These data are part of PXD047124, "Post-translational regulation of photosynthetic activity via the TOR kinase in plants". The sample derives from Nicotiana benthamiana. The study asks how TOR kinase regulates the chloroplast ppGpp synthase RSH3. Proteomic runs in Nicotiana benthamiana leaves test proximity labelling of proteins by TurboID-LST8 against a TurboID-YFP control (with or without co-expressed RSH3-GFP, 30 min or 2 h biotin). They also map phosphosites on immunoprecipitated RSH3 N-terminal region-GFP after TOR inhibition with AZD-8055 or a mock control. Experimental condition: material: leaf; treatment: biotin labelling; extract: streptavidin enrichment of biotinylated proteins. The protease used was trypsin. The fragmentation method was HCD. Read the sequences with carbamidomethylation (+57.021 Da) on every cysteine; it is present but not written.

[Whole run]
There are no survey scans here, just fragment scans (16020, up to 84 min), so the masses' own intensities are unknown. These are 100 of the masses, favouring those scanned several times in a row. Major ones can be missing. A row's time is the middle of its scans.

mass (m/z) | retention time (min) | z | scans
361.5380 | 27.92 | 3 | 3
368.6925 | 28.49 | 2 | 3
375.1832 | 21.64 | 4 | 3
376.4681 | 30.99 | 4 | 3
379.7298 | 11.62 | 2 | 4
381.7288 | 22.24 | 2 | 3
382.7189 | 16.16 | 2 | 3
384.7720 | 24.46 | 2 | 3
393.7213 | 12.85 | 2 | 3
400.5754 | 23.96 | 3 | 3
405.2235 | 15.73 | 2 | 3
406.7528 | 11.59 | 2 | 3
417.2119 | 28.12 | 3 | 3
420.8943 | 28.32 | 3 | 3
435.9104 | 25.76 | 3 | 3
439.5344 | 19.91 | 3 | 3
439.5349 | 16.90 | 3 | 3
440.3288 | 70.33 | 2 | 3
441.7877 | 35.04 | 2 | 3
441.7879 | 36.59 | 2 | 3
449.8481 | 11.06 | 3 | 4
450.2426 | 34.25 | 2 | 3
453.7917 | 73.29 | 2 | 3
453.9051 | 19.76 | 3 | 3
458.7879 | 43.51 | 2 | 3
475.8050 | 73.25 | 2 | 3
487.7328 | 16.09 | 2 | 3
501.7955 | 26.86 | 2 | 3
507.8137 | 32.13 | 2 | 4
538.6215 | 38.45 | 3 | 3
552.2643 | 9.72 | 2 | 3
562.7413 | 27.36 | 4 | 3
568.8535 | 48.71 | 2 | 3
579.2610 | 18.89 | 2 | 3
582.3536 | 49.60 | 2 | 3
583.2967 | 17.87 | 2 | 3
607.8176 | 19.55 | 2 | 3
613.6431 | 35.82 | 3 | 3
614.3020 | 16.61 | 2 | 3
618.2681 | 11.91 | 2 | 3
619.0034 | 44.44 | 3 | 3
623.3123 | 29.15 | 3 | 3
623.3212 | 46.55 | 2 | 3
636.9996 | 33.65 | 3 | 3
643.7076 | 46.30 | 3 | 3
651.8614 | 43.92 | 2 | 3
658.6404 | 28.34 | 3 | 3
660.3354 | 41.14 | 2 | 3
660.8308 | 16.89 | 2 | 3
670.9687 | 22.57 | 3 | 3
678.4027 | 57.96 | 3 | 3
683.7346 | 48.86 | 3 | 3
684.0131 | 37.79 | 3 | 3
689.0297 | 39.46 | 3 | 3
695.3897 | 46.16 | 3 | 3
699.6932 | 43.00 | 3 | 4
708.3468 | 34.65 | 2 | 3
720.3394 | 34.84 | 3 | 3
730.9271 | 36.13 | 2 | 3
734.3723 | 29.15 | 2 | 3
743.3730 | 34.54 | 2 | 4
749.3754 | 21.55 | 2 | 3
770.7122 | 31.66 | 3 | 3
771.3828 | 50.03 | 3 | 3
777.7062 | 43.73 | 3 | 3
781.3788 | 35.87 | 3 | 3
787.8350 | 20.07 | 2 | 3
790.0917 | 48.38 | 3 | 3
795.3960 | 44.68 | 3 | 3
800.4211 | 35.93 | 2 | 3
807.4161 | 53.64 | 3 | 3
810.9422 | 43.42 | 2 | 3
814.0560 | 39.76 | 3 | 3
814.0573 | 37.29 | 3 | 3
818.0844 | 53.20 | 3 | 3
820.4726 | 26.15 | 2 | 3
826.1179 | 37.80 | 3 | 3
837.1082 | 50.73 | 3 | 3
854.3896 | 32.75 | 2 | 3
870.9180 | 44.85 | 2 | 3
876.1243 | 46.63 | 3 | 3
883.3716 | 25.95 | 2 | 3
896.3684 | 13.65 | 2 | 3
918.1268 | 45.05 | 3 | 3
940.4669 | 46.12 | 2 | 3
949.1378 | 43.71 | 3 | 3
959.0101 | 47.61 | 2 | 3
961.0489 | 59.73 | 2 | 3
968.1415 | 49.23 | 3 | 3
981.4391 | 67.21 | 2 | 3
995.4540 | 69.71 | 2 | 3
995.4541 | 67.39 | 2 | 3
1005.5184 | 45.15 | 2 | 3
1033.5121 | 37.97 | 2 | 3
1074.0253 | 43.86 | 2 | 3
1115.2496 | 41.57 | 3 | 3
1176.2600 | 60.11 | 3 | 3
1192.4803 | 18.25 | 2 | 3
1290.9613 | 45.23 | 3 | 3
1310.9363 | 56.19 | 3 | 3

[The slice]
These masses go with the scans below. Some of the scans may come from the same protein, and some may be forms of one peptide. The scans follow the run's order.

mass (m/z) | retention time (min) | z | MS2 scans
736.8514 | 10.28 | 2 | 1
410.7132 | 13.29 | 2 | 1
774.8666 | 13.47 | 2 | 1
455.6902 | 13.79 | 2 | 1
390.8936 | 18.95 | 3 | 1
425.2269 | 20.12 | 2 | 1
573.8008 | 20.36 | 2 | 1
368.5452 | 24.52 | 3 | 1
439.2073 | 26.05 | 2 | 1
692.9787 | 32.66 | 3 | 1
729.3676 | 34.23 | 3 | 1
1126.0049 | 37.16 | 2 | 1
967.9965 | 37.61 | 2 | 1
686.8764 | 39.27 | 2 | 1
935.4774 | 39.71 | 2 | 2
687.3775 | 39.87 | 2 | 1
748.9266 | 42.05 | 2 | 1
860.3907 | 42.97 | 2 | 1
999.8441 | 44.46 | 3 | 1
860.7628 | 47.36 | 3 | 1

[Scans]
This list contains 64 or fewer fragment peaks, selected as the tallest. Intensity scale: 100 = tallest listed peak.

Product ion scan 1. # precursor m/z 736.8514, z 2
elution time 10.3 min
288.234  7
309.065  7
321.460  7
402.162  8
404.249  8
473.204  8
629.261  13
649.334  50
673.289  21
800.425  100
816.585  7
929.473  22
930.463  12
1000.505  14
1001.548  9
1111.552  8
Assignment: AASDQAEPANNVGTK
Estimated confidence: fairly confident, 90%
From: CCR4-NOT transcription complex subunit 10 (LOC104228276, A0A1U7WWH0, Nicotiana sylvestris)
Identified fragments: internal ASDQ (402.162), y4 (404.249), b5 (473.204), b7 (673.289), y8 (800.425), y9 (929.473), y10 (1000.505), y11-NH3 (1111.552)

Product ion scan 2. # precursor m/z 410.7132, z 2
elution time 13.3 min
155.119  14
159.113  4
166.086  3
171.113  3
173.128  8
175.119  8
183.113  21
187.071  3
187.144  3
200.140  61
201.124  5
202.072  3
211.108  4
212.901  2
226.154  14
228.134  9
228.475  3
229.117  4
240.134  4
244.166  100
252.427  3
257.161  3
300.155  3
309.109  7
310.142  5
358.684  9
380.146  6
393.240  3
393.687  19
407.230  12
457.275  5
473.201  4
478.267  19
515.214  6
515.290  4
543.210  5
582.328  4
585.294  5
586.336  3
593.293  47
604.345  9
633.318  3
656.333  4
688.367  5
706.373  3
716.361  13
Assignment: NLDAYPK
Estimated confidence: confident, 99%
From: Endoplasmic reticulum-Golgi intermediate compartment protein 3-like (LOC104218896, A0A1U7VI90, Nicotiana sylvestris)
Identified fragments: internal DA (187.071), a2 (200.140), internal LD-CO (201.124), b2-NH3 (211.108), y2-H2O (226.154), b2 (228.134), internal LD (229.117), y2 (244.166), internal LDA (300.155), y3 (407.230), y4 (478.267), y5 (593.293), y6-H2O (688.367), y6 (706.373)

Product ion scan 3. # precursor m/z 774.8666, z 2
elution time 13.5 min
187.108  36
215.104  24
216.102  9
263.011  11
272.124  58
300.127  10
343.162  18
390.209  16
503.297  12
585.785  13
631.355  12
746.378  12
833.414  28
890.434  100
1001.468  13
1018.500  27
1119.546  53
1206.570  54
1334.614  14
Assignment: no confident match

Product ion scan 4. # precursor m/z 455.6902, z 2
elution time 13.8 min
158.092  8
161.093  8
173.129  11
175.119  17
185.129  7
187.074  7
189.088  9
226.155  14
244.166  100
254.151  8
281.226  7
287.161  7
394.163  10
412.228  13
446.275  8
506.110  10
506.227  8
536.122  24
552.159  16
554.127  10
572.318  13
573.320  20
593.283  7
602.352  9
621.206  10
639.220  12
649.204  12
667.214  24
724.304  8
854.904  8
Assignment: unknown

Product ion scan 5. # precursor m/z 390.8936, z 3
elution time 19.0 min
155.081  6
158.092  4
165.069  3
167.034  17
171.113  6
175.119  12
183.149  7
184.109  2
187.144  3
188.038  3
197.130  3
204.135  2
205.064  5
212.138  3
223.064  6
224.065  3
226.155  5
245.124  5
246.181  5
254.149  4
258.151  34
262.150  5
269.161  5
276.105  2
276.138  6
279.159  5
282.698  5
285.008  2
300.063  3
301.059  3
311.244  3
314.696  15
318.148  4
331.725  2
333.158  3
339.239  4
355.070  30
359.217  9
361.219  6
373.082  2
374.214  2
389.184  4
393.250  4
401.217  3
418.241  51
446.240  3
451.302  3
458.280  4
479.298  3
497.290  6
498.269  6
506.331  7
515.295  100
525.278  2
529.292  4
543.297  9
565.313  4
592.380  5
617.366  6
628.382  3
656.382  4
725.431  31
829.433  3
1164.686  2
Assignment: LGM(ox)KPIPGVSR
Estimated confidence: confident, 99%
From: Nascent polypeptide-associated complex subunit alpha-like protein (LOC104249460, A0A1U7YQF1, Nicotiana sylvestris)
Identified fragments: internal PG (155.081), y1-NH3 (158.092), b2 (171.113), y1 (175.119), internal GM(ox) (205.064), internal KP (226.155), y2-NH3 (245.124), b3-CH4SO (254.149), y5²⁺ (258.151), y2 (262.150), internal M(ox)K (276.138), y6²⁺ (314.696), b3 (318.148), internal GM(ox)K (333.158), internal KPI (339.239), y3 (361.219), y4-NH3 (401.217), y4 (418.241), b4 (446.240), b5-CH4SO (479.298), y5-H2O (497.290), y5-NH3 (498.269), y5 (515.295), y10²⁺ (529.292), b5 (543.297), b6-CH4SO (592.380), y6 (628.382), b6 (656.382), y7 (725.431)

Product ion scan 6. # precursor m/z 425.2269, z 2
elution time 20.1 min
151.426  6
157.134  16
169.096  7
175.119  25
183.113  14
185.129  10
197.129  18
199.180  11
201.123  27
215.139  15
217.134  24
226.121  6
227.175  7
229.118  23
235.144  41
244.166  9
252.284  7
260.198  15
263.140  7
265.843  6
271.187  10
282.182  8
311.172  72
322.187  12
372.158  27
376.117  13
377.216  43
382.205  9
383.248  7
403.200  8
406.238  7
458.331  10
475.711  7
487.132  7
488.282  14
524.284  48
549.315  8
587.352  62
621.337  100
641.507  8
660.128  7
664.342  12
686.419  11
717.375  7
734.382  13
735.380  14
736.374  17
Assignment: IDPFTTR
Estimated confidence: leaning, 80%
Not ruled out: none of these (doubtful, 20%)
From: Cellulose synthase (LOC104245471, A0A1U7YBQ4, Nicotiana sylvestris), if the peptide is right
Identified fragments: y1 (175.119), a2 (201.123), b2 (229.118), y5²⁺ (311.172), y3 (377.216), y4 (524.284), y5 (621.337)

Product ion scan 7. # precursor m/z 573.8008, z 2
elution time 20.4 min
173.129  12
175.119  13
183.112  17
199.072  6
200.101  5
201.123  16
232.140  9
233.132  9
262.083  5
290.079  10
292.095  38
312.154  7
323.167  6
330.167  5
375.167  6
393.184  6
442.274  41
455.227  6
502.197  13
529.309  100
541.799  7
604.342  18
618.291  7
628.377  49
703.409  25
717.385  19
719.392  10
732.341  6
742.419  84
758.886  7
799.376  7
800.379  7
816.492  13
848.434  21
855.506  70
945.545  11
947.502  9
Assignment: SGM(ox)LNVSPIGR
Estimated confidence: confident, 99%
From: Phosphomannomutase (PMM, A0A1S4A695, Nicotiana tabacum)
Identified fragments: y1 (175.119), y2 (232.140), b3 (292.095), internal M(ox)LN (375.167), y4 (442.274), b5-CH4SO (455.227), b5-NH3 (502.197), y5 (529.309), prec-CH4SO²⁺ (541.799), b6 (618.291), y6 (628.377), y7 (742.419), y8 (855.506)

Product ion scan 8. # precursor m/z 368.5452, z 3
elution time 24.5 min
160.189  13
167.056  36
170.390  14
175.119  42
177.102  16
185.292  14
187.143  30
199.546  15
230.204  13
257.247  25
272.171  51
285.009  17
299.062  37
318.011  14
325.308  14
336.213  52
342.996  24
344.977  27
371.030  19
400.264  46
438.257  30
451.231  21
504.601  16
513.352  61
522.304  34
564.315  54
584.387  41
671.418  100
Assignment: LDGFSAIKPR
Estimated confidence: confident, 99%
From: Phosphoinositide phosphatase SAC9 isoform X1 (LOC107817952, A0AC58RSZ8, Nicotiana tabacum)
Identified fragments: y1 (175.119), y2 (272.171), y6²⁺ (336.213), y3 (400.264), y8²⁺ (438.257), y4 (513.352), y5 (584.387), y6 (671.418)

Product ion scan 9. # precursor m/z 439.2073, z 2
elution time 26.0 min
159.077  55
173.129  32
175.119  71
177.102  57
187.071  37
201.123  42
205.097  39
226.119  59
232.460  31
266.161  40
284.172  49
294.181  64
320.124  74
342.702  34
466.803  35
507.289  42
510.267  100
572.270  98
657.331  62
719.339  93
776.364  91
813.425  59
Assignment: TGFDYFK
Estimated confidence: confident, 98%
From: Carbonic anhydrase (A4D0J8, Nicotiana benthamiana)
Identified fragments: b2 (159.077), y2 (294.181), internal GFD (320.124), y4 (572.270), y5 (719.339), y6 (776.364)

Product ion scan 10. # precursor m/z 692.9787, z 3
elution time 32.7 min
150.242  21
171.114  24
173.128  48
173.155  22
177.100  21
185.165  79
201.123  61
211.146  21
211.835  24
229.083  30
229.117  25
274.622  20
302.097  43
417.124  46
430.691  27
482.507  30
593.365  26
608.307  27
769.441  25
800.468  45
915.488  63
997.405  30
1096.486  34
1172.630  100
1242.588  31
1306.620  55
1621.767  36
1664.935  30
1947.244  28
Assignment: (ac)-ADGEDIQPLVCDNGTGM(ox)VK
Estimated confidence: fairly confident, 90%
From: Actin (Q05214, Nicotiana tabacum)
Identified fragments: b2 (229.083), y6 (608.307), y9 (997.405), y10 (1096.486), y12 (1306.620)

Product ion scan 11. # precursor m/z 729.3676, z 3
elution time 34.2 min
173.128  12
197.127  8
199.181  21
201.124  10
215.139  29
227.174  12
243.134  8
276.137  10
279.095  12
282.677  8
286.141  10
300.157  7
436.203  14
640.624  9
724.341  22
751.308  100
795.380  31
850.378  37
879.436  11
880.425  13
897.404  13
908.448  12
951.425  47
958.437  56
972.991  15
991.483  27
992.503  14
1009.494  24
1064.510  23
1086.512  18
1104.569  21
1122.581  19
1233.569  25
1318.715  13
Assignment: ELLGSGHDVTILTVGEESSDK
Estimated confidence: fairly confident, 90%
From: Chloroplast stem-loop binding protein of 41 kDa a, chloroplastic (LOC104242851, A0A1U7YBU4, Nicotiana sylvestris)
Identified fragments: internal VT-CO (173.128), internal LL-CO (199.181), internal VT (201.124), a2 (215.139), internal LL (227.174), b2 (243.134), internal VGE (286.141), y4 (436.203), y7 (751.308), y8 (850.378), b9 (908.448), y9 (951.425), b10-H2O (991.483), b10 (1009.494), y10 (1064.510), b11-H2O (1104.569), b11 (1122.581)

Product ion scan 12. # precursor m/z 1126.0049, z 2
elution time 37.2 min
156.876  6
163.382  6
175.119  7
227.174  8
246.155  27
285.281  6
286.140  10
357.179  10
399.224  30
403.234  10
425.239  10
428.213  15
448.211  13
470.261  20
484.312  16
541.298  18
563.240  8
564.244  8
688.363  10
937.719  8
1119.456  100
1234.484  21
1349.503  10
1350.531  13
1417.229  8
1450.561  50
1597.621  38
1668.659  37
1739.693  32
Assignment: LLGDIAAFTDDPSEQDDSDAR
Estimated confidence: confident, 99%
From: Phosphoinositide phosphatase SAC9 isoform X1 (LOC107817952, A0AC58RSZ8, Nicotiana tabacum)
Identified fragments: y1 (175.119), b2 (227.174), y2 (246.155), internal LGD (286.140), b4 (399.224), internal IAAF (403.234), y4 (448.211), y5 (563.240), y10 (1119.456), y11 (1234.484), y12 (1349.503), y13 (1450.561), y14 (1597.621), y15 (1668.659), y16 (1739.693)

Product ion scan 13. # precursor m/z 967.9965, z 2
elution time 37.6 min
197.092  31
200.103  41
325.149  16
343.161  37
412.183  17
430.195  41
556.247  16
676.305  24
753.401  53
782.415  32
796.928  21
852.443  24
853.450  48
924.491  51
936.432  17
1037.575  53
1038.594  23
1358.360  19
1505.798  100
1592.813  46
Assignment: (ac)-TAQSPEEILAAHLEQQK
Estimated confidence: fairly confident, 90%
From: a variant or close relative of Nascent polypeptide-associated complex subunit alpha-like protein (LOC104249460, A0A1U7YQF1, Nicotiana sylvestris)
Identified fragments: b2-H2O (197.092), internal AQ (200.103), b3-H2O (325.149), b3 (343.161), b4-H2O (412.183), b4 (430.195), y13²⁺ (753.401), y6 (782.415), y7 (853.450), y8 (924.491), y9 (1037.575), y13 (1505.798)

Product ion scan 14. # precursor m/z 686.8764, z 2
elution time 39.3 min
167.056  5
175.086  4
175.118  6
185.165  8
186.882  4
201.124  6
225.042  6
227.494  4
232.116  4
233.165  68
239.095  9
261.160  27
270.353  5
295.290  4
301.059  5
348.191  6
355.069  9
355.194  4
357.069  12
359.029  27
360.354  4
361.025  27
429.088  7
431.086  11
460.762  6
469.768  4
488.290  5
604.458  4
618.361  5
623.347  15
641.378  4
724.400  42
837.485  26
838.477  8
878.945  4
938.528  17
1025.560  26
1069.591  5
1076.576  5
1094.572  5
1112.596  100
Assignment: FLSSTLTSTIFR
Estimated confidence: confident, 99%
From: Vesicle transport protein (LOC104244334, A0A1U7YGV2, Nicotiana sylvestris)
Identified fragments: y1 (175.118), internal LS (201.124), a2 (233.165), b2 (261.160), b3 (348.191), y8-H2O²⁺ (460.762), y8²⁺ (469.768), y5 (623.347), y6 (724.400), y7 (837.485), y8 (938.528), y9 (1025.560), y10-H2O (1094.572), y10 (1112.596)

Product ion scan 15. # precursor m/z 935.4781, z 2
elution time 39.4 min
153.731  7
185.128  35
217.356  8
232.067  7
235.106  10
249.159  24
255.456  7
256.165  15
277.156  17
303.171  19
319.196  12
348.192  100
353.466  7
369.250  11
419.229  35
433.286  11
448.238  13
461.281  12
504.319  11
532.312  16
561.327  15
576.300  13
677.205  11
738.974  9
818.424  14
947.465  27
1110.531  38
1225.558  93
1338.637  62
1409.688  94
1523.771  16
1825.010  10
Assignment: LAYIALDYEQELETAK
Estimated confidence: confident, 99%
From: a variant or close relative of Actin (Q05214, Nicotiana tabacum)
Identified fragments: b2 (185.128), internal AY (235.106), internal YI-CO (249.159), internal YI (277.156), y3 (319.196), b3 (348.192), internal AYIA (419.229), y4 (448.238), b4 (461.281), a5 (504.319), b5 (532.312), y5 (561.327), y7 (818.424), y8 (947.465), y9 (1110.531), y10 (1225.558), y11 (1338.637), y12 (1409.688)

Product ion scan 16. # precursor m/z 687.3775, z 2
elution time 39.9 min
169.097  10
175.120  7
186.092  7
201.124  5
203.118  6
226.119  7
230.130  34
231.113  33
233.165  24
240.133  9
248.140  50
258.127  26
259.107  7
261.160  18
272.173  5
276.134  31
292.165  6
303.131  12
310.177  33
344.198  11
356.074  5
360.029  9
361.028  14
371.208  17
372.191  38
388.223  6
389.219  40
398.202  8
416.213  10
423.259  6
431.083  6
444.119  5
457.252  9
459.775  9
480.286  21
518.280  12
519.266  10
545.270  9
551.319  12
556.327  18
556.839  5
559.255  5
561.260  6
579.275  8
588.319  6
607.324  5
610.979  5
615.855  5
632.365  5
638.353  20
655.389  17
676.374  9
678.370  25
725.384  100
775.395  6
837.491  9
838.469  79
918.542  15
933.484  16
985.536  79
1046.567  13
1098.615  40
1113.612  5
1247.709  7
Assignment: QFLFISSAGIYK
Estimated confidence: confident, 99%
From: Chloroplast stem-loop binding protein of 41 kDa a, chloroplastic (LOC104242851, A0A1U7YBU4, Nicotiana sylvestris)
Identified fragments: internal IS (201.124), internal FL-CO (233.165), a2 (248.140), b2-H2O (258.127), b2-NH3 (259.107), internal FL (261.160), b2 (276.134), y2-H2O (292.165), internal SSAG (303.131), y2 (310.177), b3-H2O (371.208), b3-NH3 (372.191), b3 (389.219), y3 (423.259), y4 (480.286), b4-H2O (518.280), b4-NH3 (519.266), y5 (551.319), y6 (638.353), prec-H2O²⁺ (678.370), y7 (725.384), y8 (838.469), b9-H2O (933.484), y9 (985.536), b10-H2O (1046.567), y10 (1098.615)

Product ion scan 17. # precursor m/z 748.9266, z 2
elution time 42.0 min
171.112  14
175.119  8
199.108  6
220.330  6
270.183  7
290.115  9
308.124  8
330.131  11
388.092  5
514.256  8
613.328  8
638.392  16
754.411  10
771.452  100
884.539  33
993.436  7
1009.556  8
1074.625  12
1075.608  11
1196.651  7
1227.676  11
Assignment: AVVDDILPPAFIAR
Estimated confidence: fairly confident, 90%
From: Programmed cell death protein 4-like (LOC104238429, A0A1U7XJL8, Nicotiana sylvestris)
Identified fragments: b2 (171.112), y1 (175.119), b3 (270.183), internal VDD (330.131), b6 (613.328), y7 (771.452), y8 (884.539), y11 (1227.676)

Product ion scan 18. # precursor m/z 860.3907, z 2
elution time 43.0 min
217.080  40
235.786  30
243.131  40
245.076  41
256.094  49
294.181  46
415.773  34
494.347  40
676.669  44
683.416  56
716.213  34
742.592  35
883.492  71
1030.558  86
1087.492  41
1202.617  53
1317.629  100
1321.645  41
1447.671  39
Assignment: ASDEDGDFAELYLFK
Estimated confidence: fairly confident, 90%
From: Cellulose synthase (LOC104245471, A0A1U7YBQ4, Nicotiana sylvestris)
Identified fragments: internal DE-CO (217.080), internal DE (245.076), b3-H2O (256.094), y2 (294.181), y5 (683.416), y7 (883.492), y8 (1030.558), y10 (1202.617), y11 (1317.629)

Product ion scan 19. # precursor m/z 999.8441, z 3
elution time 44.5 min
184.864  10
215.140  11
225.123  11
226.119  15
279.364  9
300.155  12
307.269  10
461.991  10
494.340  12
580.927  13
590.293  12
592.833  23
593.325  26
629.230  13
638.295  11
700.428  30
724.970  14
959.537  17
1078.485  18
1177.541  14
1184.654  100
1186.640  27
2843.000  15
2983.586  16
Assignment: FGQSAVFVASTLM(ox)ENGGVPQSATPETLLK with an M+2 precursor
Estimated confidence: tentative, 55%
Not ruled out: none of these (tentative, 45%)
From: Cellulose synthase (LOC104245471, A0A1U7YBQ4, Nicotiana sylvestris), if the peptide is right
Identified fragments: internal TL (215.140), internal PQ (226.119), b6 (590.293), y11²⁺ (592.833), y6 (700.428), y9 (959.537), y11 (1184.654)

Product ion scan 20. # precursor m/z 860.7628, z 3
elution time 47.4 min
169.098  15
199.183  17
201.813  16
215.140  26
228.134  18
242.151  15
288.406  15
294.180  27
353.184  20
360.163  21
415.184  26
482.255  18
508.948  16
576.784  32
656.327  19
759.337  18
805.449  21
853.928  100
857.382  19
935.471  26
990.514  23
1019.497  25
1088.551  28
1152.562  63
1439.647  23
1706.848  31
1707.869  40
Assignment: ELDGIQIELQATDPTEM(ox)GLDVFK with an M+2 precursor
Estimated confidence: tentative, 60%
Not ruled out: none of these (tentative, 40%)
From: Actin-depolymerizing factor 2-like (LOC104225302, A0A1U7W5Q9, Nicotiana sylvestris), if the peptide is right
Identified fragments: a2 (215.140), y2 (294.180), b4 (415.184), y10²⁺ (576.784), b6 (656.327), y10 (1152.562)

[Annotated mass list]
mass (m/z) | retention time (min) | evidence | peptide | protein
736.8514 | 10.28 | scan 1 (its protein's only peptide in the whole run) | AASDQAEPANNVGTK | CCR4-NOT transcription complex subunit 10 (A0A1U7WWH0) (rests on one peptide)
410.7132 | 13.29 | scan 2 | NLDAYPK | Endoplasmic reticulum-Golgi intermediate compartment protein 3-like (A0A1U7VI90)
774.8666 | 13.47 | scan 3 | unknown | -
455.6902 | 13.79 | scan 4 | unknown | -
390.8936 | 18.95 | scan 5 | LGM(ox)KPIPGVSR | Nascent polypeptide-associated complex subunit alpha-like protein (A0A1U7YQF1)
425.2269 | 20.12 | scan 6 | IDPFTTR (uncertain) | Cellulose synthase (A0A1U7YBQ4), if the peptide is right
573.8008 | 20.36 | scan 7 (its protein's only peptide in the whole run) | SGM(ox)LNVSPIGR | PMM (rests on one peptide)
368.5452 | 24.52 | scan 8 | LDGFSAIKPR | Phosphoinositide phosphatase SAC9 isoform X1 (A0AC58RSZ8)
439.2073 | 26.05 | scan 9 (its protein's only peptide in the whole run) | TGFDYFK | Carbonic anhydrase (A4D0J8) (rests on one peptide)
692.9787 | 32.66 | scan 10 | (ac)-ADGEDIQPLVCDNGTGM(ox)VK | Actin (Q05214)
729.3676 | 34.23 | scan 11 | ELLGSGHDVTILTVGEESSDK | Chloroplast stem-loop binding protein of 41 kDa a, chloroplastic (A0A1U7YBU4)
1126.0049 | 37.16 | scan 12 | LLGDIAAFTDDPSEQDDSDAR | Phosphoinositide phosphatase SAC9 isoform X1 (A0AC58RSZ8)
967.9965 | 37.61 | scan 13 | (ac)-TAQSPEEILAAHLEQQK | a variant or close relative of Nascent polypeptide-associated complex subunit alpha-like protein (A0A1U7YQF1)
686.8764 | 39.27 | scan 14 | FLSSTLTSTIFR | Vesicle transport protein (A0A1U7YGV2)
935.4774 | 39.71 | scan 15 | LAYIALDYEQELETAK | a variant or close relative of Actin (Q05214)
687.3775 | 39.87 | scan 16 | QFLFISSAGIYK | Chloroplast stem-loop binding protein of 41 kDa a, chloroplastic (A0A1U7YBU4)
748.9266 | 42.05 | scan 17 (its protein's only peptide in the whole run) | AVVDDILPPAFIAR | Programmed cell death protein 4-like (A0A1U7XJL8) (rests on one peptide)
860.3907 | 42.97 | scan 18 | ASDEDGDFAELYLFK | Cellulose synthase (A0A1U7YBQ4)
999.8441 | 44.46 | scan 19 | FGQSAVFVASTLM(ox)ENGGVPQSATPETLLK with an M+2 precursor (uncertain) | Cellulose synthase (A0A1U7YBQ4), if the peptide is right
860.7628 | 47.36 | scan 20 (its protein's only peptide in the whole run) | ELDGIQIELQATDPTEM(ox)GLDVFK with an M+2 precursor (uncertain) | Actin-depolymerizing factor 2-like (A0A1U7W5Q9), if the peptide is right (rests on one peptide)

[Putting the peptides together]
- Scans 5 and 13: 2 peptides of Nascent polypeptide-associated complex subunit alpha-like protein (LOC104249460, A0A1U7YQF1, Nicotiana sylvestris) or of its close relatives.
- Scans 8 and 12: 2 peptides of Phosphoinositide phosphatase SAC9 isoform X1 (LOC107817952, A0AC58RSZ8, Nicotiana tabacum). These scans cover residues 1478-1487 and 1564-1584 of its 1618 residues.
- Scans 10 and 15: 2 peptides of Actin (Q05214, Nicotiana tabacum) or of its close relatives.
- Scans 11 and 16: 2 peptides of Chloroplast stem-loop binding protein of 41 kDa a, chloroplastic (LOC104242851, A0A1U7YBU4, Nicotiana sylvestris). These scans cover residues 98-118 and 182-193 of its 402 residues.